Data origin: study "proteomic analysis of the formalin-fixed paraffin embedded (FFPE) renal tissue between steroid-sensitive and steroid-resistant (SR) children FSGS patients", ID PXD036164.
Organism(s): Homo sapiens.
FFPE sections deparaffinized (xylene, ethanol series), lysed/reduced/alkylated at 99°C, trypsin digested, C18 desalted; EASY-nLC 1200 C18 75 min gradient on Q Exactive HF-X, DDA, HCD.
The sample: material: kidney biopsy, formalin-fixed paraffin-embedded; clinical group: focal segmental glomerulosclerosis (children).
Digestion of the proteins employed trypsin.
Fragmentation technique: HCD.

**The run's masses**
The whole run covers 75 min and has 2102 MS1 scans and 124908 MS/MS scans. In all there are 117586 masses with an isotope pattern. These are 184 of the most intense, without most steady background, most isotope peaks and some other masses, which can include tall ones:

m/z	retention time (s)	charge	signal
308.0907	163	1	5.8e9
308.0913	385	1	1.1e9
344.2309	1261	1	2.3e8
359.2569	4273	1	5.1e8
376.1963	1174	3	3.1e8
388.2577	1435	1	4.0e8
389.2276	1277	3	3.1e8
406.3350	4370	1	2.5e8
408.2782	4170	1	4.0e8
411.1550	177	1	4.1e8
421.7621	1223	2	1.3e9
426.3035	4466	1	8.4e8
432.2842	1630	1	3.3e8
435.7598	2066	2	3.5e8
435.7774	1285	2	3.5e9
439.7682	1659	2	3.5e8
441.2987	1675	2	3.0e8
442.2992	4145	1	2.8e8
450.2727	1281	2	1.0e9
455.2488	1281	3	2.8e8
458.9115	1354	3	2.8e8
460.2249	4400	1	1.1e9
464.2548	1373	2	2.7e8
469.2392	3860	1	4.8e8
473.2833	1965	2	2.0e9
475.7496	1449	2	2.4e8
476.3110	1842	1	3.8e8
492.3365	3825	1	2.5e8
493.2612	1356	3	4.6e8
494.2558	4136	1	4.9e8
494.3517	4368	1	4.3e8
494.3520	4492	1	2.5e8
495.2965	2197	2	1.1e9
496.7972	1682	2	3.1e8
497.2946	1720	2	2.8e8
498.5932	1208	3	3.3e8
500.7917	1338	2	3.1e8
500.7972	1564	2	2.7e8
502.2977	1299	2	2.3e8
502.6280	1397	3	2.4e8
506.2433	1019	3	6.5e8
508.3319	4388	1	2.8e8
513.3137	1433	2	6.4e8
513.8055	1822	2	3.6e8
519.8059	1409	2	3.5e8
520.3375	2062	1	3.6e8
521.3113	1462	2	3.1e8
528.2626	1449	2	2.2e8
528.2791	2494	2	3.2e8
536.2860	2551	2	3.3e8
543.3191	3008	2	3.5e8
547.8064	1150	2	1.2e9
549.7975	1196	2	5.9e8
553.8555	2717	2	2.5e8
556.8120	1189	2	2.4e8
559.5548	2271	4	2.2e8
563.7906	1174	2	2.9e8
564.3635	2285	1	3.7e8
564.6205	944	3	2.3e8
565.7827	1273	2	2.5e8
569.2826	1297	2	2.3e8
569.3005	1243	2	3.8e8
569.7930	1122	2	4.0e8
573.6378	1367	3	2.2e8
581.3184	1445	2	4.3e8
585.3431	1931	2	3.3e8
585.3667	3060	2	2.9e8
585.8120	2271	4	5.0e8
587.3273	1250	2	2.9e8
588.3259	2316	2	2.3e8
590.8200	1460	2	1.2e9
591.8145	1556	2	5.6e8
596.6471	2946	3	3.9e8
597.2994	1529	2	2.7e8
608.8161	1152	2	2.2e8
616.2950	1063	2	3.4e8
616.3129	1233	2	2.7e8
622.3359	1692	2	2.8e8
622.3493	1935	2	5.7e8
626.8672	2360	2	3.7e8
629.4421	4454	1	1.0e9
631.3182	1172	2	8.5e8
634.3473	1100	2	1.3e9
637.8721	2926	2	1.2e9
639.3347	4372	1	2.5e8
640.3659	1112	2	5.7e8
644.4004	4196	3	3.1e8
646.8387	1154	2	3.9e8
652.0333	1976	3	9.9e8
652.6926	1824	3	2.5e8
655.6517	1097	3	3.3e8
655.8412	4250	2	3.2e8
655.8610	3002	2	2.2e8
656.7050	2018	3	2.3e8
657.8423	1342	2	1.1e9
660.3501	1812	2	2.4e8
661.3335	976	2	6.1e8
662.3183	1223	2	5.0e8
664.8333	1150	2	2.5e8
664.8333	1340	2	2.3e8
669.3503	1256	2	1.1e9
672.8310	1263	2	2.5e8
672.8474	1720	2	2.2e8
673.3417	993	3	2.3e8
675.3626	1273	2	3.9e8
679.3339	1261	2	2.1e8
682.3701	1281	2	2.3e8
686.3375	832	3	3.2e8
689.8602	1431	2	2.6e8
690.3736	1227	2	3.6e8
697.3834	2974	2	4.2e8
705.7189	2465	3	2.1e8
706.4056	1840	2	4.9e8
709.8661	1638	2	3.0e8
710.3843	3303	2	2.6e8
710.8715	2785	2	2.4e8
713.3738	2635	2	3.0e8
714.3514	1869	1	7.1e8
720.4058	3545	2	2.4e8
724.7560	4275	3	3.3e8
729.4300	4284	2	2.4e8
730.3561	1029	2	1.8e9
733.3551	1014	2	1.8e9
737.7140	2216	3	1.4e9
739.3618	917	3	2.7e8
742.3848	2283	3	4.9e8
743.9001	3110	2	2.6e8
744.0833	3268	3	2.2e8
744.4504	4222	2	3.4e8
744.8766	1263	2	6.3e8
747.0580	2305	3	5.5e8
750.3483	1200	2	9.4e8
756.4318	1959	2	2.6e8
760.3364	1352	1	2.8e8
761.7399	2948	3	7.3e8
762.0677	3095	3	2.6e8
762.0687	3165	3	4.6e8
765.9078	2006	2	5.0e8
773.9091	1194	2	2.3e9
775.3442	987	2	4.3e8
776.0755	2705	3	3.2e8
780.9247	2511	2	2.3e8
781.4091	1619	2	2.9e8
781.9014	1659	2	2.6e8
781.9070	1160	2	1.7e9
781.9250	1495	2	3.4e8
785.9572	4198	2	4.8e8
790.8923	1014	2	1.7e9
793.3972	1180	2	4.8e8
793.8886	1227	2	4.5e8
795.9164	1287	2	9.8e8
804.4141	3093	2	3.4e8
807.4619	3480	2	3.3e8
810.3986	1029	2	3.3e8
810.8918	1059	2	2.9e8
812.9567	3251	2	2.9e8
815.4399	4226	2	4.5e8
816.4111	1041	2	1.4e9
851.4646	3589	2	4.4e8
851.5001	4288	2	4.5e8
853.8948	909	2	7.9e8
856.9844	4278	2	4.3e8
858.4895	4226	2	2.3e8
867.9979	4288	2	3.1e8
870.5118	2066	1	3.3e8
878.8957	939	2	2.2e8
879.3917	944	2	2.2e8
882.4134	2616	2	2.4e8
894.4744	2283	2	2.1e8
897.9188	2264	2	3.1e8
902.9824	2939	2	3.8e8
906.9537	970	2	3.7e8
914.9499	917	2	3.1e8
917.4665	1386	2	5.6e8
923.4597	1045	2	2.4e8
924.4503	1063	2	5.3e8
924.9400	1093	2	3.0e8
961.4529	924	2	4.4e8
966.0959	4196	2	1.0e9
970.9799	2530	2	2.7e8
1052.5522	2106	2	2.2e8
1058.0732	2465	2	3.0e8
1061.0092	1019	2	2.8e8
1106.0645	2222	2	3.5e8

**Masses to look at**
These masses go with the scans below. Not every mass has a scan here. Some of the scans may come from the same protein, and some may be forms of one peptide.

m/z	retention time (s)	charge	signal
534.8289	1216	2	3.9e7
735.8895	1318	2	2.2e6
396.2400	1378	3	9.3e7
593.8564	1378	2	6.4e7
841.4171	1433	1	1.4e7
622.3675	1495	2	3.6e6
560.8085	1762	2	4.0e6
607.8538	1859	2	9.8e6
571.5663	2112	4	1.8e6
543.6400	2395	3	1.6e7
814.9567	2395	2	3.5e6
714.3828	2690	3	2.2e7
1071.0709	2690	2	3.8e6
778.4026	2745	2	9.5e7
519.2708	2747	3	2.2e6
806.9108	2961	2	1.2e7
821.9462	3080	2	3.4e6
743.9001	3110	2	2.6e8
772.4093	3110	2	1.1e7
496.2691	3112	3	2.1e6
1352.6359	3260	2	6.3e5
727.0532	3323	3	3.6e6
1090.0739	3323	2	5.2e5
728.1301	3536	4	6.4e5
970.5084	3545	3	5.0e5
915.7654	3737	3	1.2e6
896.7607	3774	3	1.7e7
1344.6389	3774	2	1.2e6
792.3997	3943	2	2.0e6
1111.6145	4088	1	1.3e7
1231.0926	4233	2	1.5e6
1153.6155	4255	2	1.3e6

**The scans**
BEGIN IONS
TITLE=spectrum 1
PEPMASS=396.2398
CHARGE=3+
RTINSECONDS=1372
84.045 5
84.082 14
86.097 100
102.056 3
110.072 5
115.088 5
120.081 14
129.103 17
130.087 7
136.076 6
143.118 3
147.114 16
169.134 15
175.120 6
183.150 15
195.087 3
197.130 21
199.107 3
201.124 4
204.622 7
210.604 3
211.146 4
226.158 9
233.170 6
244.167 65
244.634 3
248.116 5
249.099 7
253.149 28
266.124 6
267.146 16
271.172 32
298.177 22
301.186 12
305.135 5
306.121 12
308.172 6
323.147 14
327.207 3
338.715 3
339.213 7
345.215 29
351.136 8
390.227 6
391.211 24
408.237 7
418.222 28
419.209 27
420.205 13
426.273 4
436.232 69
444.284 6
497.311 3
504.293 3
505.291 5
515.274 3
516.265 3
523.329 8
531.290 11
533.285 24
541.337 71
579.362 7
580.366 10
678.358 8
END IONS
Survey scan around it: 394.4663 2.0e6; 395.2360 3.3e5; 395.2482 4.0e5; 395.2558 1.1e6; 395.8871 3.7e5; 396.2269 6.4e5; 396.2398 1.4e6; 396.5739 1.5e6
First choice: QHGIPIPVTPK 99%
Protein: Argininosuccinate synthase (ASS1, P00966)
Explained peaks: 84.045: imm(Q-NH3) | 84.082: imm(K-NH3) | 86.097: imm(L/I) | 110.072: imm(H) | 129.103: y(1)-H2O+ | 130.087: y(1)-NH3+ | 147.114: y(1)+ | 169.134: int PV-CO | 183.150: int IP-CO | 195.087: int HG | 197.130: int PV | 199.107: int TP | 201.124: int VT | 211.146: int IP | 226.158: y(2)-H2O+ | 244.167: y(2)+ | 248.116: b(2)-H2O+ | 249.099: b(2)-NH3+ | 266.124: b(2)+ | 267.146: b(5)++ | 271.172: y(5)++ | 298.177: int PVT | 305.135: b(3)-H2O+ | 306.121: b(3)-NH3+ | 308.172: int HGI | 323.147: b(3)+ | 327.207: y(3)-H2O+ | 345.215: y(3)+ | 408.237: a(4)+ | 418.222: b(4)-H2O+ | 419.209: b(4)-NH3+ | 426.273: y(4)-H2O+ | 436.232: b(4)+ | 444.284: y(4)+ | 505.291: a(5)+ | 515.274: b(5)-H2O+ | 523.329: y(5)-H2O+ | 533.285: b(5)+ | 541.337: y(5)+

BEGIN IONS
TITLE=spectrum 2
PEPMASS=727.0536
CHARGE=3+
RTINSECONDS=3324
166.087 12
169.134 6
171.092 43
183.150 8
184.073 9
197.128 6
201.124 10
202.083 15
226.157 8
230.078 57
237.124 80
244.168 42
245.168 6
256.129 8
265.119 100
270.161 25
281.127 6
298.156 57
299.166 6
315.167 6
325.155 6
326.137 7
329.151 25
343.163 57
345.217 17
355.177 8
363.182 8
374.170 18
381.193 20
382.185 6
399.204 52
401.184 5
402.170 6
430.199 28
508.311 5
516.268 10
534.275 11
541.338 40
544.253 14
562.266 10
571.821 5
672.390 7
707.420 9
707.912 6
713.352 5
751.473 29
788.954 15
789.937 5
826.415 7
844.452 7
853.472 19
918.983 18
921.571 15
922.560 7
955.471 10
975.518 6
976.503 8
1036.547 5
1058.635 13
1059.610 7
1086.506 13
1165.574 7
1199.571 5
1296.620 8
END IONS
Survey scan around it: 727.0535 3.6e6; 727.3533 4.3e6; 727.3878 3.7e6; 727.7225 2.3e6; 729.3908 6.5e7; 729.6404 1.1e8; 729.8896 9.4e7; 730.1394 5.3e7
Relative to scan 1, this peptide measures about 992.44 Da heavier. Recurring here: scan 1's y(2)+, y(3)+ and y(5)+.
First choice: NDLMEYAK[Formyl]QHGIPIPVTPK 90%
Protein: Argininosuccinate synthase (ASS1, P00966)
Explained peaks: 202.083: a(2)+ | 226.157: y(2)-H2O+ | 230.078: b(2)+ | 244.168: y(2)+ | 315.167: a(3)+ | 325.155: b(3)-H2O+ | 326.137: b(3)-NH3+ | 343.163: b(3)+ | 345.217: y(3)+ | 508.311: int PIPVT | 541.338: y(5)+ | 707.420: y(13)++ | 751.473: y(7)+ | 788.954: y(14)++ | 844.452: y(15)-H2O++ | 853.472: y(15)++ | 918.983: y(16)++ | 921.571: y(9)+ | 975.518: y(17)++ | 1058.635: y(10)+

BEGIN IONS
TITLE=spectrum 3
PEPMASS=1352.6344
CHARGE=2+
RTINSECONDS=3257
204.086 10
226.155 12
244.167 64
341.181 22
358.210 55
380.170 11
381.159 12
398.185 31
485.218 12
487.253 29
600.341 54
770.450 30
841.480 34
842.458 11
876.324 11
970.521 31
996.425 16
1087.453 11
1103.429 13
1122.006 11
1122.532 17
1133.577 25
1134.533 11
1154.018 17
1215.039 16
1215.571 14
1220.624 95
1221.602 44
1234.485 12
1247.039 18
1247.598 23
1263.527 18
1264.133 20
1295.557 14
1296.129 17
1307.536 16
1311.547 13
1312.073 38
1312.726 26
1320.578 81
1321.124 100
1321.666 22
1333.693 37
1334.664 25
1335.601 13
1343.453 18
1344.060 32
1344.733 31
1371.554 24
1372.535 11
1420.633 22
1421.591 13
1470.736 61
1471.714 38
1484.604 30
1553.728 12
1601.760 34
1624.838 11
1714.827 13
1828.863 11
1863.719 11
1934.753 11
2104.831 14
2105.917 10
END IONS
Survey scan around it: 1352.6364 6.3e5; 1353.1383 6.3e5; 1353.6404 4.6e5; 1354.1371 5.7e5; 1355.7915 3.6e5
First choice: NPWSMDENLM[Oxidation]HISYEAGILENPK 65%; or NPWSM[Oxidation]DENLMHISYEAGILENPK 35%
Same sequence; the site is what is uncertain.
Protein: Argininosuccinate synthase (ASS1, P00966)
Explained peaks, taking the likeliest candidate: 226.155: y(2)-H2O+ | 244.167: y(2)+ | 341.181: y(3)-NH3+ | 358.210: y(3)+ | 380.170: b(3)-H2O+ | 381.159: b(3)-NH3+ | 398.185: b(3)+ | 485.218: b(4)+ | 487.253: y(4)+ | 600.341: y(5)+ | 770.450: y(7)+ | 841.480: y(8)+ | 970.521: y(9)+ | 996.425: b(17)++ | 1087.453: b(9)+ | 1133.577: y(10)+ | 1154.018: y(20)++ | 1220.624: y(11)+ | 1234.485: b(10)+ | 1333.693: y(12)+ | 1371.554: b(11)+ | 1420.633: b(12)-CH4SO+ | 1470.736: y(13)+

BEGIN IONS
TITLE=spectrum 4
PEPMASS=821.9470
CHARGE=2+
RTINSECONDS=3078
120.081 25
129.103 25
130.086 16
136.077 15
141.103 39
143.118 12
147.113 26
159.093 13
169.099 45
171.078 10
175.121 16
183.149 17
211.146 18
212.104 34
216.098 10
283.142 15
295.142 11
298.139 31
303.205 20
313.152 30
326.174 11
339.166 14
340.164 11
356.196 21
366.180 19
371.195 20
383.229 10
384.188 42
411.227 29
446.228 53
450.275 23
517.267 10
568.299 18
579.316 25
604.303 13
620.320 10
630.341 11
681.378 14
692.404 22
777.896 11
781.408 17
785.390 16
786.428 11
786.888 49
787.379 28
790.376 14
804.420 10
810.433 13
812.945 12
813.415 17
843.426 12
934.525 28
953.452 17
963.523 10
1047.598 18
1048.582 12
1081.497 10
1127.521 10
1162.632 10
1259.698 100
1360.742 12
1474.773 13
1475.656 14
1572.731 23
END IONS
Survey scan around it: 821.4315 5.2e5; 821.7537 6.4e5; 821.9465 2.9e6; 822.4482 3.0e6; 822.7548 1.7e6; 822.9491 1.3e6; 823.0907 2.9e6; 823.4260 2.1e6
First choice: APNTPDILEIEFK[Formyl]K 90%
Protein: Argininosuccinate synthase (ASS1, P00966)
Explained peaks: 120.081: imm(F) | 129.103: y(1)-H2O+ | 130.086: y(1)-NH3+ | 141.103: a(2)+ | 147.113: y(1)+ | 169.099: b(2)+ | 212.104: int PN | 216.098: int NT | 283.142: b(3)+ | 295.142: int PNT-H2O | 303.205: y(2)+ | 313.152: int PNT | 326.174: int PDI | 356.196: a(4)+ | 366.180: b(4)-H2O+ | 384.188: b(4)+ | 450.275: y(3)+ | 568.299: int PDILE | 579.316: y(4)+ | 630.341: y(10)++ | 692.404: y(5)+ | 777.896: y(13)-NH3++ | 786.428: y(13)++ | 804.420: b(8)-H2O+ | 812.945: precursor-H2O++ | 813.415: precursor-NH3++ | 934.525: y(7)+ | 1047.598: y(8)+ | 1162.632: y(9)+ | 1259.698: y(10)+ | 1360.742: y(11)+ | 1474.773: y(12)+

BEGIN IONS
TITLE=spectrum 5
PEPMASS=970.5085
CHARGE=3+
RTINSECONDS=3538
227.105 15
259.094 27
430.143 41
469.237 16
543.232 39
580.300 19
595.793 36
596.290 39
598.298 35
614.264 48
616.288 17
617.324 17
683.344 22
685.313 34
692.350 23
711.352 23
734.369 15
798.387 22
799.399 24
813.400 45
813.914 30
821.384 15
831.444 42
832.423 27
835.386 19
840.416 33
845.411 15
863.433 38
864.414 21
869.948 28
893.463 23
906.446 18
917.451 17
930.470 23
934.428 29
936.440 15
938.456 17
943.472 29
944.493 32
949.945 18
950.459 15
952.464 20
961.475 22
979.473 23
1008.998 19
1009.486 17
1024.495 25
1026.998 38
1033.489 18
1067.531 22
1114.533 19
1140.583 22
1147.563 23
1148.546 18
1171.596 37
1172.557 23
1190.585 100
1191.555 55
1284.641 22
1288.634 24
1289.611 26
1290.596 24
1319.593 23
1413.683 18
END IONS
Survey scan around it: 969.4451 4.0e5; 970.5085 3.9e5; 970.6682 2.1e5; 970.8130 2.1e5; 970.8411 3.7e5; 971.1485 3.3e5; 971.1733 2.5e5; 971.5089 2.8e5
First choice: VTNVK[Methyl]DGTTHQTSLELFMYLNEVAGK 25%; or VTNVKD[Methyl]GTTHQTSLELFMYLNEVAGK 10%
Same sequence; the site is what is uncertain.
Protein: Argininosuccinate synthase (ASS1, P00966), if the peptide is right
Explained peaks, taking the likeliest candidate: 598.298: b(11)++ | 617.324: y(6)+ | 683.344: b(13)-H2O++ | 692.350: b(13)++ | 711.352: b(7)-NH3+ | 798.387: y(14)-H2O++ | 813.400: b(15)++ | 869.948: b(16)++ | 893.463: y(8)+ | 930.470: b(9)+ | 943.472: b(17)++ | 1008.998: b(18)++ | 1024.495: y(9)+ | 1067.531: b(10)+ | 1171.596: y(10)+ | 1284.641: y(11)+ | 1289.611: y(23)-NH3++ | 1413.683: y(12)+

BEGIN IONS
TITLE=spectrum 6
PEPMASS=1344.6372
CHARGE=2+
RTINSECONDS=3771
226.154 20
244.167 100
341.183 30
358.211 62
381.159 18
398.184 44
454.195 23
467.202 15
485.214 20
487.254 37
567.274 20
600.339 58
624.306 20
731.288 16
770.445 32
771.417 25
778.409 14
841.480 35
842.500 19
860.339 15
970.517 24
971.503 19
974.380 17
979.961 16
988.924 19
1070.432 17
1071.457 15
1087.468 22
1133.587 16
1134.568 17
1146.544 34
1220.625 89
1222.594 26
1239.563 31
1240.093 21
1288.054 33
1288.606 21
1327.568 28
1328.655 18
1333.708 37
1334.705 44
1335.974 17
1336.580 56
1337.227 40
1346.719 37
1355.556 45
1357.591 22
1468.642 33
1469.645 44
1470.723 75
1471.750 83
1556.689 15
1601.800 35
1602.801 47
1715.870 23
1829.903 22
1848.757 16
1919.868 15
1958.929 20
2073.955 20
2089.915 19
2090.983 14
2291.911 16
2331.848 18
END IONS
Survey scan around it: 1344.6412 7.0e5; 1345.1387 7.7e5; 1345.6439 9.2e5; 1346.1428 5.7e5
First choice: NPWSMDENLMHISYEAGILENPK 99%
Protein: Argininosuccinate synthase (ASS1, P00966)
Explained peaks: 226.154: y(2)-H2O+ | 244.167: y(2)+ | 341.183: y(3)-NH3+ | 358.211: y(3)+ | 381.159: b(3)-NH3+ | 398.184: b(3)+ | 467.202: b(4)-H2O+ | 485.214: b(4)+ | 487.254: y(4)+ | 600.339: y(5)+ | 731.288: b(6)+ | 770.445: y(7)+ | 841.480: y(8)+ | 860.339: b(7)+ | 970.517: y(9)+ | 974.380: b(8)+ | 1070.432: b(9)-NH3+ | 1087.468: b(9)+ | 1133.587: y(10)+ | 1220.625: y(11)+ | 1327.568: a(11)+ | 1333.708: y(12)+ | 1334.705: y(12)+ isotope | 1355.556: b(11)+ | 1468.642: b(12)+ | 1469.645: b(12)+ isotope | 1601.800: y(14)+ | 1602.801: y(14)+ isotope

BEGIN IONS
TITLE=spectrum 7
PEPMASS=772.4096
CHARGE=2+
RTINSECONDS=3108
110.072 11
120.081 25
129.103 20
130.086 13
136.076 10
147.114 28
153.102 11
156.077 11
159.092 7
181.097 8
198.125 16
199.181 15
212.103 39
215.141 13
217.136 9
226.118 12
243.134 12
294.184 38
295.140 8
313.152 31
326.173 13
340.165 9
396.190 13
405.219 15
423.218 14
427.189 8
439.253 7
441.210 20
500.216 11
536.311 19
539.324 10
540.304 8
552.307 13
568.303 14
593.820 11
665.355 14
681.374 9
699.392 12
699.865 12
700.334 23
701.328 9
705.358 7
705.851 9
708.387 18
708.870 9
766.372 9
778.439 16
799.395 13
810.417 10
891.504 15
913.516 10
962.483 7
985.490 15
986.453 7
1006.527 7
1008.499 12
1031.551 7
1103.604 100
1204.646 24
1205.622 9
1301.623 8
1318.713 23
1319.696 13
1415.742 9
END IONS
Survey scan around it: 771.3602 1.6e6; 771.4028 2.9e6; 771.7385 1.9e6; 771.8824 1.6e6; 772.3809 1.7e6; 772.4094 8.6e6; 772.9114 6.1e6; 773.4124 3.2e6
First choice: [Carbamidomethyl]-APNTPDILEIEFK 90%
Protein: Argininosuccinate synthase (ASS1, P00966)
Explained peaks: 120.081: imm(F) | 129.103: y(1)-H2O+ | 130.086: y(1)-NH3+ | 147.114: y(1)+ | 198.125: a(2)+ | 212.103: int PN | 215.141: int LE-CO | 226.118: b(2)+ | 243.134: int LE | 294.184: y(2)+ | 295.140: int PNT-H2O | 313.152: int PNT | 326.173: int PDI | 340.165: b(3)+ | 405.219: y(3)-H2O+ | 423.218: y(3)+ | 441.210: b(4)+ | 536.311: y(4)+ | 552.307: y(9)++ | 568.303: int PDILE | 593.820: y(10)-H2O++ | 665.355: y(5)+ | 699.865: y(12)-NH3++ | 708.387: y(12)++ | 766.372: b(7)+ | 778.439: y(6)+ | 891.504: y(7)+ | 1006.527: y(8)+ | 1008.499: b(9)+ | 1103.604: y(9)+ | 1204.646: y(10)+ | 1318.713: y(11)+ | 1415.742: y(12)+

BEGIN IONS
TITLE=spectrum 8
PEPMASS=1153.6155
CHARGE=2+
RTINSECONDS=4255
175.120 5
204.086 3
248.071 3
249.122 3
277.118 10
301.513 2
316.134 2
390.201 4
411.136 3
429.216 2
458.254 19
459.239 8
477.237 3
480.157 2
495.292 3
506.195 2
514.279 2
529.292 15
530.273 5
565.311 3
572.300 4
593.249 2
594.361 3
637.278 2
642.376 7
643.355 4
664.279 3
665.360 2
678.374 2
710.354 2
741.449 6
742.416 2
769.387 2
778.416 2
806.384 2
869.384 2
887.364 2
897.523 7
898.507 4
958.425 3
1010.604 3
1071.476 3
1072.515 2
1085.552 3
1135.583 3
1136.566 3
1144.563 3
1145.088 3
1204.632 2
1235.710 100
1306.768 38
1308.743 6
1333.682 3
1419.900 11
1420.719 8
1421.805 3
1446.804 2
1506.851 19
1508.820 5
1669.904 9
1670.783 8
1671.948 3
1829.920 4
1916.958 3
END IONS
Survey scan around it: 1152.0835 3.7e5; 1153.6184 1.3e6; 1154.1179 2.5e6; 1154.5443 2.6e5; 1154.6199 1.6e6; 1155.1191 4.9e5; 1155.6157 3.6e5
First choice: FELSC[Carbamidomethyl]YSLAPQIK[Formyl]VIAPWR 90%
Protein: Argininosuccinate synthase (ASS1, P00966)
Explained peaks: 175.120: y(1)+ | 248.071: int SC[Carbamidomethyl] | 249.122: a(2)+ | 277.118: b(2)+ | 390.201: b(3)+ | 411.136: int SC[Carbamidomethyl]Y | 458.254: y(3)+ | 477.237: b(4)+ | 495.292: int PQIK[Formyl] | 529.292: y(4)+ | 594.361: int PQIK[Formyl]V | 642.376: y(5)+ | 741.449: y(6)+ | 887.364: b(7)+ | 897.523: y(7)+ | 1010.604: y(8)+ | 1071.476: b(9)+ | 1145.088: precursor-NH3++ | 1235.710: y(10)+ | 1306.768: y(11)+ | 1506.851: y(13)+

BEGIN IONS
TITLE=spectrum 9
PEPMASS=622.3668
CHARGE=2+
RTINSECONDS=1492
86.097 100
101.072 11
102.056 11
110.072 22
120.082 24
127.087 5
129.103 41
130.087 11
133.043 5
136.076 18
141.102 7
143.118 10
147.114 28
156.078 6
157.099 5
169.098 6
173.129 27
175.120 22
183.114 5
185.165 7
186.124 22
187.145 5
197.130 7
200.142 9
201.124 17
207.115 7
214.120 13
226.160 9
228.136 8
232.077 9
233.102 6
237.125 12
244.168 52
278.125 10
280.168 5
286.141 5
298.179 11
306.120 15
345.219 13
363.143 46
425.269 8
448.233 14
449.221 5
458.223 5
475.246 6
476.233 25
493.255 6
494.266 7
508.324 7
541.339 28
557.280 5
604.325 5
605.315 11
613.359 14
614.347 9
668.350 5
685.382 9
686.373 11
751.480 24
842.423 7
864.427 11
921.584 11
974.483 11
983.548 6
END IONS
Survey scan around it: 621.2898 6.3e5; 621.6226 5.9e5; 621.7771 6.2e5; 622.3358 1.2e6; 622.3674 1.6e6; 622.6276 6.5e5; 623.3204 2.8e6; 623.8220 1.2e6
Against scan 1, the neutral mass is about 57.02 Da heavier. The peaks in common include scan 1's y(1)+, y(2)+, y(3)+ and y(5)+. Shifted by that mass: scan 1's b(4)+ to 493.255.
First choice: QH[Carbamidomethyl]GIPIPVTPK 70%
Protein: Argininosuccinate synthase (ASS1, P00966), if the peptide is right
Explained peaks: 86.097: imm(L/I) | 101.072: a(1)+ | 110.072: imm(H) | 129.103: y(1)-H2O+ | 130.087: y(1)-NH3+ | 147.114: y(1)+ | 173.129: int VT-CO | 183.114: int VT-H2O | 197.130: int PV | 201.124: int VT | 244.168: y(2)+ | 280.168: int PVT-H2O | 298.179: int PVT | 306.120: b(2)-NH3+ | 345.219: y(3)+ | 363.143: b(3)-NH3+ | 475.246: b(4)-H2O+ | 476.233: b(4)-NH3+ | 493.255: b(4)+ | 541.339: y(5)+ | 613.359: precursor-H2O++ | 685.382: b(6)-H2O+ | 686.373: b(6)-NH3+ | 751.480: y(7)+ | 921.584: y(9)+ | 983.548: b(9)-NH3+

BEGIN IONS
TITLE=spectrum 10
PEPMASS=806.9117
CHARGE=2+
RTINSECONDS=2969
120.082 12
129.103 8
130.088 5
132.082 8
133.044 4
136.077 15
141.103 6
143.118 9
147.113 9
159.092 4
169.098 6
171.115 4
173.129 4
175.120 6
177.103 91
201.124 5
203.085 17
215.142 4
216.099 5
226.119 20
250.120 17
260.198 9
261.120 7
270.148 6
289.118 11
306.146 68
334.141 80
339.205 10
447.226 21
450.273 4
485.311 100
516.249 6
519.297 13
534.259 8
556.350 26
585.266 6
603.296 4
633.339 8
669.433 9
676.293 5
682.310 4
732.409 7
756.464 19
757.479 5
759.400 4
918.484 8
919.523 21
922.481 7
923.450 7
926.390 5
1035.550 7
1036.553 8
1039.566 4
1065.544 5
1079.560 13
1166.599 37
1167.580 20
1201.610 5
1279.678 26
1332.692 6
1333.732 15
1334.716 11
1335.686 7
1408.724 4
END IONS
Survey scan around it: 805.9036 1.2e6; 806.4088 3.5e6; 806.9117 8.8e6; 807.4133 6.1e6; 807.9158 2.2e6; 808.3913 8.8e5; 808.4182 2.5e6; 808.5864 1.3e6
First choice: [Carbamidomethyl]-FELSC[Carbamidomethyl]YSLAPQIK 80%
Protein: Argininosuccinate synthase (ASS1, P00966), if the peptide is right
Explained peaks: 120.082: imm(F) | 129.103: y(1)-H2O+ | 130.088: y(1)-NH3+ | 133.044: imm(C(cam)) | 136.077: imm(Y) | 141.103: int AP-CO | 147.113: y(1)+ | 169.098: int AP | 173.129: int LS-CO | 177.103: a(1)+ | 201.124: int LS | 226.119: int PQ | 260.198: y(2)+ | 306.146: a(2)+ | 334.141: b(2)+ | 339.205: int PQI | 447.226: b(3)+ | 485.311: y(4)+ | 516.249: b(4)-H2O+ | 534.259: b(4)+ | 556.350: y(5)+ | 669.433: y(6)+ | 756.464: y(7)+ | 919.523: y(8)+ | 1079.560: y(9)+ | 1166.599: y(10)+ | 1279.678: y(11)+ | 1408.724: y(12)+

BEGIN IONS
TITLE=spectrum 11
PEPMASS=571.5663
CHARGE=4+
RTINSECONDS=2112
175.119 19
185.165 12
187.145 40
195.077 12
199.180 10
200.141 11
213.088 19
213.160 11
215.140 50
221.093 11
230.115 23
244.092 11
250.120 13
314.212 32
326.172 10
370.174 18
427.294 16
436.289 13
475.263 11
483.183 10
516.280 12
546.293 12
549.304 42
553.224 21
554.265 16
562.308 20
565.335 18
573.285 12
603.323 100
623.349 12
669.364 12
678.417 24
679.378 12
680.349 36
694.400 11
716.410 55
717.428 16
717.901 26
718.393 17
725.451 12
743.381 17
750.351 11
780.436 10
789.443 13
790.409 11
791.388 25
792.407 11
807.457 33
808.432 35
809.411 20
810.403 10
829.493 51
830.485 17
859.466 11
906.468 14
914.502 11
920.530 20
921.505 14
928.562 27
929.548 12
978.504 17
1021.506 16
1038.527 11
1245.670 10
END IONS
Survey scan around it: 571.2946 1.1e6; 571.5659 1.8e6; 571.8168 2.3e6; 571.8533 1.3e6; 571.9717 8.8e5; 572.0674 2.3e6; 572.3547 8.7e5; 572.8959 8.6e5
First choice: unidentified

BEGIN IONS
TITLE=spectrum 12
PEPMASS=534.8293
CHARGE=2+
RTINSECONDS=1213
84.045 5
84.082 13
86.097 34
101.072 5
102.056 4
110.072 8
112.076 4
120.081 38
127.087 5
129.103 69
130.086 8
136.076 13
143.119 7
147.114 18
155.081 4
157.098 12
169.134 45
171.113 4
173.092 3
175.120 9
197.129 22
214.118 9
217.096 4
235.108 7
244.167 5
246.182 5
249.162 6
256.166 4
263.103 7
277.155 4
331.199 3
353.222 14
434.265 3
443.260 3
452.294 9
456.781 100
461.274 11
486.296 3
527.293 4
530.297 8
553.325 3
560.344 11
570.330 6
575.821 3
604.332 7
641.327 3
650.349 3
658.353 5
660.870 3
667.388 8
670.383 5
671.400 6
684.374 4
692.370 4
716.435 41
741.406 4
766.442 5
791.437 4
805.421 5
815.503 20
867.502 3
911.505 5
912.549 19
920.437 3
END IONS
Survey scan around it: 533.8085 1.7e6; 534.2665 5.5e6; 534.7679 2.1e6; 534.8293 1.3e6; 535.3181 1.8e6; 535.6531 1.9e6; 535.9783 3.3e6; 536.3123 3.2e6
First choice: GVPVK[Formyl]VTNVK 90%
Protein: Argininosuccinate synthase (ASS1, P00966)
Explained peaks: 84.082: imm(K-NH3) | 129.103: a(2)+ | 130.086: y(1)-NH3+ | 147.114: y(1)+ | 157.098: b(2)+ | 169.134: int VP-CO | 197.129: int VP | 214.118: int NV | 246.182: y(2)+ | 256.166: int VK[Formyl] | 353.222: b(4)+ | 443.260: y(4)-H2O+ | 456.781: y(8)++ | 461.274: y(4)+ | 560.344: y(5)+ | 716.435: y(6)+ | 815.503: y(7)+ | 912.549: y(8)+

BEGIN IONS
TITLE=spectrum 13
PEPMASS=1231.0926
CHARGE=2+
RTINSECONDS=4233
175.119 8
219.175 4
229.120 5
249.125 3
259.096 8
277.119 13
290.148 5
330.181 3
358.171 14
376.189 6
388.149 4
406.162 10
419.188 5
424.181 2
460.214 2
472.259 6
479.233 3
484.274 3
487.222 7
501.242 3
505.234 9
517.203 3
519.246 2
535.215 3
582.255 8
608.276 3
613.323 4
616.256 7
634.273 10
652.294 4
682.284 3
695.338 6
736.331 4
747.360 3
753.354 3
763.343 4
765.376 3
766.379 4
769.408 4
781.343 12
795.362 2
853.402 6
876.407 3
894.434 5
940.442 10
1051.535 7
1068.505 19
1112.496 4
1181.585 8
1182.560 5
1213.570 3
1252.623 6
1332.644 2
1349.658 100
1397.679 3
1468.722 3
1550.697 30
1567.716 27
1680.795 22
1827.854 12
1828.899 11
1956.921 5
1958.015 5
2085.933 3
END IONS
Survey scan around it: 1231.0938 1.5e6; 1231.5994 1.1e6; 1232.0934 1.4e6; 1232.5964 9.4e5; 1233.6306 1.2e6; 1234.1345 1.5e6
First choice: EFVEEFIW[Dioxidation]PAIQSSALYEDR 90%
Protein: Argininosuccinate synthase (ASS1, P00966)
Explained peaks: 175.119: y(1)+ | 229.120: int VE | 249.125: a(2)+ | 277.119: b(2)+ | 290.148: y(2)+ | 358.171: b(3)-H2O+ | 376.189: b(3)+ | 388.149: int EEF-H2O | 406.162: int EEF | 419.188: y(3)+ | 479.233: int FIW[Dioxidation] | 487.222: b(4)-H2O+ | 505.234: b(4)+ | 519.246: int EEFI | 582.255: y(4)+ | 608.276: int EFIW[Dioxidation] | 616.256: b(5)-H2O+ | 634.273: b(5)+ | 695.338: y(5)+ | 763.343: b(6)-H2O+ | 766.379: y(6)+ | 781.343: b(6)+ | 853.402: y(7)+ | 876.407: b(7)-H2O+ | 894.434: b(7)+ | 940.442: y(8)+ | 1068.505: y(9)+ | 1112.496: b(8)+ | 1181.585: y(10)+ | 1252.623: y(11)+ | 1332.644: y(12)-NH3+ | 1349.658: y(12)+ | 1550.697: y(13)-NH3+ | 1567.716: y(13)+ | 1680.795: y(14)+ | 1956.921: y(16)+

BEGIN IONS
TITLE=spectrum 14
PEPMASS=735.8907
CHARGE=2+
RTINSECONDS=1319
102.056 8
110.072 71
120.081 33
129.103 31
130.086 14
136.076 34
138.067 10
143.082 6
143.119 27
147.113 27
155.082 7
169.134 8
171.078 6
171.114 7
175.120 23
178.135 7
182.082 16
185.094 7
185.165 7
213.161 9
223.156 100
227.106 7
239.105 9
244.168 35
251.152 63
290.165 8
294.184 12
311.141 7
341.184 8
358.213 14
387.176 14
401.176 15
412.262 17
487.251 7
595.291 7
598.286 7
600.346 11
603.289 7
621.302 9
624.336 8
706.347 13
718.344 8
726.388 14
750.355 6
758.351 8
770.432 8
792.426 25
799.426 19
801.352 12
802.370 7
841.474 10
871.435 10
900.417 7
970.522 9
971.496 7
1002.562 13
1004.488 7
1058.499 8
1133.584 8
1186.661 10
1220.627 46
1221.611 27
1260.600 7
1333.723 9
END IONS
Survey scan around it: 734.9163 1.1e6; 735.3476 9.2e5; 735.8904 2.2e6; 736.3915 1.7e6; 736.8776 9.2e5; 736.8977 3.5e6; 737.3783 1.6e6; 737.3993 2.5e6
Compared with scan 6, the neutral mass is about 1217.49 Da lighter. Recurring here: that scan's y(4)+, y(5)+, y(7)+, y(8)+, y(9)+, y(10)+, y(11)+ and y(12)+. Shifted by that mass: scan 6's b(12)+ to 251.152 (b(2)+ here).
First choice: HISYEAGILENPK 99%
Protein: Argininosuccinate synthase (ASS1, P00966)
Explained peaks: 102.056: imm(E) | 110.072: imm(H) | 129.103: y(1)-H2O+ | 130.086: y(1)-NH3+ | 136.076: imm(Y) | 143.119: int GI-CO | 147.113: y(1)+ | 171.114: int GI | 223.156: a(2)+ | 244.168: y(2)+ | 251.152: b(2)+ | 341.184: y(3)-NH3+ | 358.213: y(3)+ | 487.251: y(4)+ | 600.346: y(5)+ | 758.351: b(7)+ | 770.432: y(7)+ | 841.474: y(8)+ | 871.435: b(8)+ | 970.522: y(9)+ | 1133.584: y(10)+ | 1220.627: y(11)+ | 1333.723: y(12)+

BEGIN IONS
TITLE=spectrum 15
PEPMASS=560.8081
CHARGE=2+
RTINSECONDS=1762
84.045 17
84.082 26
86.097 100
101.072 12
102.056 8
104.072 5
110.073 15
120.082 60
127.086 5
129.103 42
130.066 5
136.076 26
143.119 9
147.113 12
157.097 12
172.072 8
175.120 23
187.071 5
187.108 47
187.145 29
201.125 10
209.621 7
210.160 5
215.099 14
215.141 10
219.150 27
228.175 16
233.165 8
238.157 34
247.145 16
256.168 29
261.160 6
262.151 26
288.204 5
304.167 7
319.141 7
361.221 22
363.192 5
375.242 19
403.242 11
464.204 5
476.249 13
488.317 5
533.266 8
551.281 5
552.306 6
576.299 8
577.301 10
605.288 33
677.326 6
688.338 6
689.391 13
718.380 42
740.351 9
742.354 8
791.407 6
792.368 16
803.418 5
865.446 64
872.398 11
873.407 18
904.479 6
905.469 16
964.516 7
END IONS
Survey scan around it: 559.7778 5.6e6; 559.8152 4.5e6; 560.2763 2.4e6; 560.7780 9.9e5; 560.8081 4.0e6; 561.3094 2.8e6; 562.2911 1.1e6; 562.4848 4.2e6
First choice: [Formyl]-KVFIEDVSR 50%; or K[Formyl]VFIEDVSR 35%
Same sequence; the site is what is uncertain.
Protein: Argininosuccinate synthase (ASS1, P00966)
Explained peaks, taking the likeliest candidate: 84.045: imm(E-H2O) | 84.082: imm(K-NH3) | 86.097: imm(L/I) | 102.056: imm(E) | 120.082: imm(F) | 129.103: a(1)+ | 157.097: b(1)+ | 175.120: y(1)+ | 187.108: int VS | 219.150: int VF-CO | 228.175: a(2)+ | 233.165: int FI-CO | 238.157: b(2)-H2O+ | 247.145: int VF | 256.168: b(2)+ | 261.160: int FI | 262.151: y(2)+ | 361.221: y(3)+ | 375.242: a(3)+ | 403.242: b(3)+ | 476.249: y(4)+ | 605.288: y(5)+ | 718.380: y(6)+ | 865.446: y(7)+ | 964.516: y(8)+

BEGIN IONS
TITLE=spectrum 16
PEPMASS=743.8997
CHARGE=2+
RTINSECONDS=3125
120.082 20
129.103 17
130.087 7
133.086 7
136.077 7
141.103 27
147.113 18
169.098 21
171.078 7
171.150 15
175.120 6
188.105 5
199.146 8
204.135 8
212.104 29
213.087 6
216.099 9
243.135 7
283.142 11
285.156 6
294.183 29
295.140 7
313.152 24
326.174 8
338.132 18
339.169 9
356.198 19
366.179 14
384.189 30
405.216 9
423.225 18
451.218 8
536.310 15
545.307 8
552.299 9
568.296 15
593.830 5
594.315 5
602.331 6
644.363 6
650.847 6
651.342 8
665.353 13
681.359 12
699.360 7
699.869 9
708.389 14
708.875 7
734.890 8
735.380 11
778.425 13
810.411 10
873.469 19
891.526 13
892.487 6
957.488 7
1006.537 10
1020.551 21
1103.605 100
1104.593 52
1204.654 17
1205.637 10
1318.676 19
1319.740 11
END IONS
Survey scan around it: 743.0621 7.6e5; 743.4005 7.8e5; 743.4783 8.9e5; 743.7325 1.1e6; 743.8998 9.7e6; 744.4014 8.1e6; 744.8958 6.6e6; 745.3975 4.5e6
Against scan 7, the neutral mass is about 57.02 Da lighter. Shared peaks include that scan's y(3)+, y(4)+, y(5)+, y(6)+, y(8)+, y(9)+, y(9)++ and y(10)+. Shifted by that mass: scan 7's b(2)+ to 169.098, b(3)+ to 283.142, b(4)+ to 384.189.
First choice: APNTPDILEIEFK 99%
Protein: Argininosuccinate synthase (ASS1, P00966)
Explained peaks: 120.082: imm(F) | 129.103: y(1)-H2O+ | 130.087: y(1)-NH3+ | 141.103: a(2)+ | 147.113: y(1)+ | 169.098: b(2)+ | 188.105: int NT-CO | 212.104: int PN | 213.087: int PD | 216.099: int NT | 243.135: int LE | 283.142: b(3)+ | 294.183: y(2)+ | 295.140: int PNT-H2O | 313.152: int PNT | 326.174: int PDI | 366.179: b(4)-H2O+ | 384.189: b(4)+ | 405.216: y(3)-H2O+ | 423.225: y(3)+ | 536.310: y(4)+ | 552.299: y(9)++ | 568.296: int PDILE | 593.830: y(10)-H2O++ | 594.315: y(10)-NH3++ | 650.847: y(11)-H2O++ | 651.342: y(11)-NH3++ | 665.353: y(5)+ | 699.360: y(12)-H2O++ | 699.869: y(12)-NH3++ | 734.890: precursor-H2O++ | 735.380: precursor-NH3++ | 778.425: y(6)+ | 891.526: y(7)+ | 1006.537: y(8)+ | 1103.605: y(9)+ | 1204.654: y(10)+ | 1318.676: y(11)+

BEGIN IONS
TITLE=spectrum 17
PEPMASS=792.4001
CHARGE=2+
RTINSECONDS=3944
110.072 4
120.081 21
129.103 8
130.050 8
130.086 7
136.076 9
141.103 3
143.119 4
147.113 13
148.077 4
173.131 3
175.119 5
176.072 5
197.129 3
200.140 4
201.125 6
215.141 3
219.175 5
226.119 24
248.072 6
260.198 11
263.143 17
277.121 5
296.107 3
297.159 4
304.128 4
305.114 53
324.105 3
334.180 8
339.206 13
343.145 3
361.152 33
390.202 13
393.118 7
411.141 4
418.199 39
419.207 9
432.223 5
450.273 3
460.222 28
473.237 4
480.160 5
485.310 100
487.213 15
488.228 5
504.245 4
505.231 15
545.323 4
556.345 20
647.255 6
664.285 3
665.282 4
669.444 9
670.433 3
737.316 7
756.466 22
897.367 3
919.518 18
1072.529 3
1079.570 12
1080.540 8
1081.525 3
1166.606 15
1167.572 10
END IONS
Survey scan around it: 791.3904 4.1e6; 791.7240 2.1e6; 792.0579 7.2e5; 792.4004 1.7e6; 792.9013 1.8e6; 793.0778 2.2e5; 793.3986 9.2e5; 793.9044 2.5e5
First choice: [Formyl]-FELSC[Carbamidomethyl]YSLAPQIK 90%
Protein: Argininosuccinate synthase (ASS1, P00966)
Explained peaks: 120.081: imm(F) | 129.103: y(1)-H2O+ | 130.086: y(1)-NH3+ | 136.076: imm(Y) | 147.113: y(1)+ | 148.077: a(1)+ | 173.131: int LS-CO | 176.072: b(1)+ | 201.125: int LS | 226.119: int PQ | 248.072: int SC[Carbamidomethyl] | 260.198: y(2)+ | 277.121: a(2)+ | 296.107: int C[Carbamidomethyl]Y-CO | 297.159: int APQ | 305.114: b(2)+ | 324.105: int C[Carbamidomethyl]Y | 339.206: int PQI | 390.202: a(3)+ | 418.199: b(3)+ | 485.310: y(4)+ | 505.231: b(4)+ | 556.345: y(5)+ | 647.255: b(5)-H2O+ | 756.466: y(7)+ | 1079.570: y(9)+

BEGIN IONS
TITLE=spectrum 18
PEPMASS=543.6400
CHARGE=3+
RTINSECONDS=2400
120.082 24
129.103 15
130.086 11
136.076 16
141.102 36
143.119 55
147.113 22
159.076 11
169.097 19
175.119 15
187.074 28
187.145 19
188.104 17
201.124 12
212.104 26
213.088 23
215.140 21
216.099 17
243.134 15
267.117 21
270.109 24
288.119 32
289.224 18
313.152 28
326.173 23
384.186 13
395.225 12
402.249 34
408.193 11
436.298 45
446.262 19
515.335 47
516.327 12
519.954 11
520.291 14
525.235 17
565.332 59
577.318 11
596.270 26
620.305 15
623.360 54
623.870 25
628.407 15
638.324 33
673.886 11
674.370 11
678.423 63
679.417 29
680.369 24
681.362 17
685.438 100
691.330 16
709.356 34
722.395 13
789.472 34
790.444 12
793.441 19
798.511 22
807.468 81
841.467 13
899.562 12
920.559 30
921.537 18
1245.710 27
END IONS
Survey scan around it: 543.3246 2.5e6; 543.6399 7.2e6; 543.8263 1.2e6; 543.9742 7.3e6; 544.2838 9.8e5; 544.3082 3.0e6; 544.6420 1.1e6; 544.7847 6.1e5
Compared with scan 4, the neutral mass is about 13.98 Da lighter. Recurring here: that scan's b(2)+, b(4)+ and y(1)+. Shifted by that mass: that scan's y(2)+ to 289.224, y(3)+ to 436.298, y(4)+ to 565.332, y(5)+ to 678.423, y(7)+ to 920.559.
First choice: APNTPDILEIEFK[Methyl]K 90%
Protein: Argininosuccinate synthase (ASS1, P00966)
Explained peaks: 120.082: imm(F) | 129.103: y(1)-H2O+ | 130.086: y(1)-NH3+ | 141.102: a(2)+ | 147.113: y(1)+ | 169.097: b(2)+ | 289.224: y(2)+ | 313.152: int PNT | 326.173: int PDI | 384.186: b(4)+ | 395.225: y(6)-H2O++ | 436.298: y(3)+ | 519.954: y(13)+++ | 520.291: y(13)+++ isotope | 525.235: int PNTPD | 565.332: y(4)+ | 596.270: b(6)+ | 623.360: y(10)++ | 673.886: y(11)++ | 678.423: y(5)+ | 681.362: a(7)+ | 691.330: b(7)-H2O+ | 709.356: b(7)+ | 722.395: y(12)-NH3++ | 790.444: y(6)-NH3+ | 807.468: y(6)+ | 920.559: y(7)+ | 1245.710: y(10)+

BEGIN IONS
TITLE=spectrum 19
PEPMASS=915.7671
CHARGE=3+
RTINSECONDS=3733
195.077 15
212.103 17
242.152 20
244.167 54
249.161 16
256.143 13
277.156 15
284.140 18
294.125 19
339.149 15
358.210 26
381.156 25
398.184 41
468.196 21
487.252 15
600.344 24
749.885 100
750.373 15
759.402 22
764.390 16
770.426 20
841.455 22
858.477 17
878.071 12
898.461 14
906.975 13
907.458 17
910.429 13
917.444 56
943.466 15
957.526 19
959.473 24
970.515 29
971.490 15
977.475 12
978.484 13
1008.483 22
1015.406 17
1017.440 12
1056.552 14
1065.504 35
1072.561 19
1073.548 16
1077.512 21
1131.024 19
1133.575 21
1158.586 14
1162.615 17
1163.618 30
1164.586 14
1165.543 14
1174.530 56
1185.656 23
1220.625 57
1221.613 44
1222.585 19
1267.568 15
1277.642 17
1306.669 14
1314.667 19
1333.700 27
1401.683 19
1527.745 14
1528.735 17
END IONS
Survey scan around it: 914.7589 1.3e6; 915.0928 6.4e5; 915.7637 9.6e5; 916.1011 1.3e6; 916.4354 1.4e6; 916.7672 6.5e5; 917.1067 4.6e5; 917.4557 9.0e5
Against scan 6, this peptide measures about 57.02 Da heavier. The peaks in common include scan 6's y(2)+, y(3)+, y(4)+, y(5)+, y(9)+, y(10)+, y(11)+ and y(12)+.
First choice: NPWSMDENLMH[Carbamidomethyl]ISYEAGILENPK 85%
Protein: Argininosuccinate synthase (ASS1, P00966)
Explained peaks: 195.077: b(2)-NH3+ | 212.103: b(2)+ | 244.167: y(2)+ | 358.210: y(3)+ | 381.156: b(3)-NH3+ | 398.184: b(3)+ | 468.196: b(4)-NH3+ | 487.252: y(4)+ | 600.344: y(5)+ | 764.390: y(13)++ | 770.426: y(7)+ | 943.466: y(16)++ | 970.515: y(9)+ | 1065.504: y(18)++ | 1131.024: y(19)++ | 1133.575: y(10)+ | 1165.543: y(20)-H2O++ | 1174.530: y(20)++ | 1220.625: y(11)+ | 1267.568: y(21)++ | 1333.700: y(12)+ | 1527.745: y(13)+

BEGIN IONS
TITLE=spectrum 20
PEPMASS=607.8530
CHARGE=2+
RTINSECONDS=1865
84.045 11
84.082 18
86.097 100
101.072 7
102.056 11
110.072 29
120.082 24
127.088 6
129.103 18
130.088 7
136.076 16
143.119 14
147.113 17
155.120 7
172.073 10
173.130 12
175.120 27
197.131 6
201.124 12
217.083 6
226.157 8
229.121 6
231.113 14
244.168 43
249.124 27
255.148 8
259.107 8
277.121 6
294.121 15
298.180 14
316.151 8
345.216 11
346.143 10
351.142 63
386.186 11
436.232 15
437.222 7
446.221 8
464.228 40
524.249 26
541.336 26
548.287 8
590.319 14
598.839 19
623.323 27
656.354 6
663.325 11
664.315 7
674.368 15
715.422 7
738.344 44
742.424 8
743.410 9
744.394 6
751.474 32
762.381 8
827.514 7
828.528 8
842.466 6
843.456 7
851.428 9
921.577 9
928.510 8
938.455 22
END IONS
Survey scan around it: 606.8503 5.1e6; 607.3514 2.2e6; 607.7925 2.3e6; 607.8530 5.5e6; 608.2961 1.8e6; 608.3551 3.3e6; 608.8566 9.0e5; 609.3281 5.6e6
Relative to scan 1, the neutral mass is about 27.99 Da heavier. Recurring here: scan 1's y(1)+, y(2)+, y(3)+ and y(5)+. Shifted by that mass: that scan's b(2)+ to 294.121, b(3)+ to 351.142, b(4)+ to 464.228.
First choice: [Formyl]-QHGIPIPVTPK 90%
Protein: Argininosuccinate synthase (ASS1, P00966)
Explained peaks: 84.045: imm(Q-NH3) | 84.082: imm(K-NH3) | 86.097: imm(L/I) | 101.072: imm(Q) | 110.072: imm(H) | 129.103: y(1)-H2O+ | 130.088: y(1)-NH3+ | 147.113: y(1)+ | 173.130: int VT-CO | 197.131: int PV | 201.124: int VT | 226.157: y(2)-H2O+ | 244.168: y(2)+ | 294.121: b(2)+ | 345.216: y(3)+ | 351.142: b(3)+ | 436.232: a(4)+ | 446.221: b(4)-H2O+ | 464.228: b(4)+ | 541.336: y(5)+ | 598.839: precursor-H2O++ | 656.354: b(6)-H2O+ | 674.368: b(6)+ | 751.474: y(7)+ | 921.577: y(9)+

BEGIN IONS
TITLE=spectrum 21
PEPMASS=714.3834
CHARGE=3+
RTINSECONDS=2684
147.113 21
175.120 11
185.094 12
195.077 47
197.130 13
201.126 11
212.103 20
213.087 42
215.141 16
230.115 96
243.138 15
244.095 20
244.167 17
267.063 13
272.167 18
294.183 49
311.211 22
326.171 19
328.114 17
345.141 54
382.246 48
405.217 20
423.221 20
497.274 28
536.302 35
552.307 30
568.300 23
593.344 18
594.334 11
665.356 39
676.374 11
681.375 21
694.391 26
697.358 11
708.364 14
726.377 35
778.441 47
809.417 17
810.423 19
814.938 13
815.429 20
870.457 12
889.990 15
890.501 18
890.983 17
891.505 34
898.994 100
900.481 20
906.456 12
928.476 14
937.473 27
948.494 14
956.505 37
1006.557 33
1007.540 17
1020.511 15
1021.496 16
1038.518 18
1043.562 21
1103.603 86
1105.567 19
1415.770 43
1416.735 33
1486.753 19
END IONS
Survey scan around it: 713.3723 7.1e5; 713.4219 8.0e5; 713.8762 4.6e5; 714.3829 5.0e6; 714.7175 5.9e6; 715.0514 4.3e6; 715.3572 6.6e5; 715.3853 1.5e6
Against scan 7, the neutral mass is about 597.32 Da heavier. The peaks in common include that scan's y(3)+, y(4)+, y(5)+, y(6)+, y(7)+, y(9)+, y(9)++ and y(12)+. Moved by the same mass: scan 7's b(3)+ to 937.473 (b(9)+ here), b(4)+ to 1038.518 (b(10)+ here).
First choice: TQDPAK[Methyl]APNTPDILEIEFK 85%
Protein: Argininosuccinate synthase (ASS1, P00966)
Explained peaks: 147.113: y(1)+ | 212.103: b(2)-H2O+ | 213.087: b(2)-NH3+ | 230.115: b(2)+ | 244.095: int QD | 294.183: y(2)+ | 326.171: int PDI | 328.114: b(3)-NH3+ | 345.141: b(3)+ | 382.246: int PAK[Methyl]A | 405.217: y(3)-H2O+ | 423.221: y(3)+ | 536.302: y(4)+ | 552.307: y(9)++ | 568.300: b(11)++ | 593.344: int PAK[Methyl]APN | 665.356: y(5)+ | 708.364: y(12)++ | 726.377: b(7)+ | 778.441: y(6)+ | 814.938: y(14)++ | 889.990: y(16)-H2O++ | 891.505: y(7)+ | 898.994: y(16)++ | 937.473: b(9)+ | 956.505: y(17)++ | 1006.557: y(8)+ | 1020.511: b(10)-H2O+ | 1021.496: b(10)-NH3+ | 1038.518: b(10)+ | 1103.603: y(9)+ | 1415.770: y(12)+ | 1486.753: y(13)+

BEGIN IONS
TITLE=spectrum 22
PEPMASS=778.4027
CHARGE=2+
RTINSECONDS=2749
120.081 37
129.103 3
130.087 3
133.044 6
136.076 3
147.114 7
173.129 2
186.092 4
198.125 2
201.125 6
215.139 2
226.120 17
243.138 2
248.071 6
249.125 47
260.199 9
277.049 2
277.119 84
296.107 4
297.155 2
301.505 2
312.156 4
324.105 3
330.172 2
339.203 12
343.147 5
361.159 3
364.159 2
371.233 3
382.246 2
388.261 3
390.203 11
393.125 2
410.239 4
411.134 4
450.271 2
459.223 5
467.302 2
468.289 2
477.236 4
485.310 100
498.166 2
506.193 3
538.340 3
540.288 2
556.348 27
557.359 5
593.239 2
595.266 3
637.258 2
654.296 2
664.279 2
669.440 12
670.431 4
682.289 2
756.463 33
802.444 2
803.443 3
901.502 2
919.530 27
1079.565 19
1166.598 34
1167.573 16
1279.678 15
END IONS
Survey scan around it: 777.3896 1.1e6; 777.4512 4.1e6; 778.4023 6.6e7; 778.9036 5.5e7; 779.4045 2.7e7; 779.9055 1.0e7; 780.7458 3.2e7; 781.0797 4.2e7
Compared with scan 17, the neutral mass is about 27.99 Da lighter. Shared peaks include scan 17's y(1)+, y(2)+, y(4)+, y(5)+, y(7)+ and y(9)+. Shifted by that mass: scan 17's b(2)+ to 277.119, b(3)+ to 390.203, b(4)+ to 477.236.
First choice: FELSC[Carbamidomethyl]YSLAPQIK 99%
Protein: Argininosuccinate synthase (ASS1, P00966)
Explained peaks: 120.081: imm(F) | 129.103: y(1)-H2O+ | 130.087: y(1)-NH3+ | 133.044: imm(C(cam)) | 136.076: imm(Y) | 147.114: y(1)+ | 173.129: int LS-CO | 198.125: int PQ-CO | 201.125: int LS | 226.120: int PQ | 248.071: int SC[Carbamidomethyl] | 249.125: a(2)+ | 260.199: y(2)+ | 277.119: b(2)+ | 296.107: int C[Carbamidomethyl]Y-CO | 297.155: int APQ | 324.105: int C[Carbamidomethyl]Y | 339.203: int PQI | 371.233: y(3)-NH3+ | 388.261: y(3)+ | 390.203: b(3)+ | 393.125: int SC[Carbamidomethyl]Y-H2O | 410.239: int LAPQ | 411.134: int SC[Carbamidomethyl]Y | 459.223: b(4)-H2O+ | 467.302: y(4)-H2O+ | 468.289: y(4)-NH3+ | 477.236: b(4)+ | 485.310: y(4)+ | 498.166: int SC[Carbamidomethyl]YS | 540.288: y(9)++ | 556.348: y(5)+ | 637.258: b(5)+ | 669.440: y(6)+ | 756.463: y(7)+ | 919.530: y(8)+ | 1079.565: y(9)+ | 1166.598: y(10)+ | 1279.678: y(11)+

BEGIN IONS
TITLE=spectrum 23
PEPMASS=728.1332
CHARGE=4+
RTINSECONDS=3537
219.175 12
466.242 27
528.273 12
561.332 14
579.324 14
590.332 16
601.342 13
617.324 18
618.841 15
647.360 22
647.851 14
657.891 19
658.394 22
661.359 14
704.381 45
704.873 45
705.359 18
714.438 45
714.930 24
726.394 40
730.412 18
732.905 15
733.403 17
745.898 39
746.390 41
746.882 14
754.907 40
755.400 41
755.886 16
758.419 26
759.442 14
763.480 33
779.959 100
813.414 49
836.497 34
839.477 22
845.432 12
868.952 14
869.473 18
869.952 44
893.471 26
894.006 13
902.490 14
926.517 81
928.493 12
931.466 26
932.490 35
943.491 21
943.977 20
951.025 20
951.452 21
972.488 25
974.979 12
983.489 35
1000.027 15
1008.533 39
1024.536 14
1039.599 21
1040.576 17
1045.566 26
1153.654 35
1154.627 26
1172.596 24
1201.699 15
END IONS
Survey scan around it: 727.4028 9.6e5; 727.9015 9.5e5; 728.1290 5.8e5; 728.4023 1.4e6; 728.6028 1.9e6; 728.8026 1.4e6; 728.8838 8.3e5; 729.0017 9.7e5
First choice: VTNVK[Methyl]DGTTHQTSLELFMYLNEVAGK 20%; or VTNVKDGTTHQTSLE[Methyl]LFMYLNEVAGK 5%; or VTNVKD[Methyl]GTTHQTSLELFMYLNEVAGK 5%
Same sequence; the site is what is uncertain.
Protein: Argininosuccinate synthase (ASS1, P00966), if the peptide is right
Explained peaks, taking the likeliest candidate: 617.324: y(6)+ | 730.412: y(7)+ | 754.907: y(13)-H2O++ | 755.400: y(13)-NH3++ | 813.414: b(15)++ | 869.952: b(16)++ | 893.471: y(8)+ | 943.491: b(17)++

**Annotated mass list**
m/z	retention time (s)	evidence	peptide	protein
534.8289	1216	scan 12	GVPVK[Formyl]VTNVK	ASS1
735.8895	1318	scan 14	HISYEAGILENPK	ASS1
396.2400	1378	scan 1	QHGIPIPVTPK	ASS1
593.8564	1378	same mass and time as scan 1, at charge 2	QHGIPIPVTPK	ASS1
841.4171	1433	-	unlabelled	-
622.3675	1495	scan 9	QH[Carbamidomethyl]GIPIPVTPK (uncertain)	ASS1, if the peptide is right
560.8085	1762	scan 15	[Formyl]-KVFIEDVSR (site uncertain)	ASS1
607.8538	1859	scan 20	[Formyl]-QHGIPIPVTPK	ASS1
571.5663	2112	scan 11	unlabelled	-
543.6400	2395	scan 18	APNTPDILEIEFK[Methyl]K	ASS1
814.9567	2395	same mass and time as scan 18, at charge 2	APNTPDILEIEFK[Methyl]K	ASS1
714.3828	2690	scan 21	TQDPAK[Methyl]APNTPDILEIEFK	ASS1
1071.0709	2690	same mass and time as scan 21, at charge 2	TQDPAK[Methyl]APNTPDILEIEFK	ASS1
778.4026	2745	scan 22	FELSC[Carbamidomethyl]YSLAPQIK	ASS1
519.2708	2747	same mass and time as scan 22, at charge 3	FELSC[Carbamidomethyl]YSLAPQIK	ASS1
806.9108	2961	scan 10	[Carbamidomethyl]-FELSC[Carbamidomethyl]YSLAPQIK (uncertain)	ASS1, if the peptide is right
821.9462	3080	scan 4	APNTPDILEIEFK[Formyl]K	ASS1
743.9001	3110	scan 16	APNTPDILEIEFK	ASS1
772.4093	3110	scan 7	[Carbamidomethyl]-APNTPDILEIEFK	ASS1
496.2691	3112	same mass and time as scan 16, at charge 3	APNTPDILEIEFK	ASS1
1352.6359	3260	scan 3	NPWSMDENLM[Oxidation]HISYEAGILENPK (site uncertain)	ASS1
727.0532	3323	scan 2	NDLMEYAK[Formyl]QHGIPIPVTPK	ASS1
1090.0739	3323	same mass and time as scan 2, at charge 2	NDLMEYAK[Formyl]QHGIPIPVTPK	ASS1
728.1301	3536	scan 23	VTNVK[Methyl]DGTTHQTSLELFMYLNEVAGK (only a guess)	ASS1, if the peptide is right
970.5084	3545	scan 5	VTNVK[Methyl]DGTTHQTSLELFMYLNEVAGK (only a guess)	ASS1, if the peptide is right
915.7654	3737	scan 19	NPWSMDENLMH[Carbamidomethyl]ISYEAGILENPK	ASS1
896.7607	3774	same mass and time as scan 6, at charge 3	NPWSMDENLMHISYEAGILENPK	ASS1
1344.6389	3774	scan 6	NPWSMDENLMHISYEAGILENPK	ASS1
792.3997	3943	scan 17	[Formyl]-FELSC[Carbamidomethyl]YSLAPQIK	ASS1
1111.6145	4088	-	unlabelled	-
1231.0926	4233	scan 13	EFVEEFIW[Dioxidation]PAIQSSALYEDR	ASS1
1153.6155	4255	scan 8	FELSC[Carbamidomethyl]YSLAPQIK[Formyl]VIAPWR	ASS1

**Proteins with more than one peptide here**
- Scans 1, 2, 3, 4, 6, 7, 8, 12, 13, 14, 15, 16, 17, 18, 19, 20, 21 and 22: 12 peptides of Argininosuccinate synthase (ASS1, P00966). These scans cover residues 58-86, 128-146, 158-199 and 210-239 of its 412 residues. Scans 5, 9, 10 and 23 may belong here too.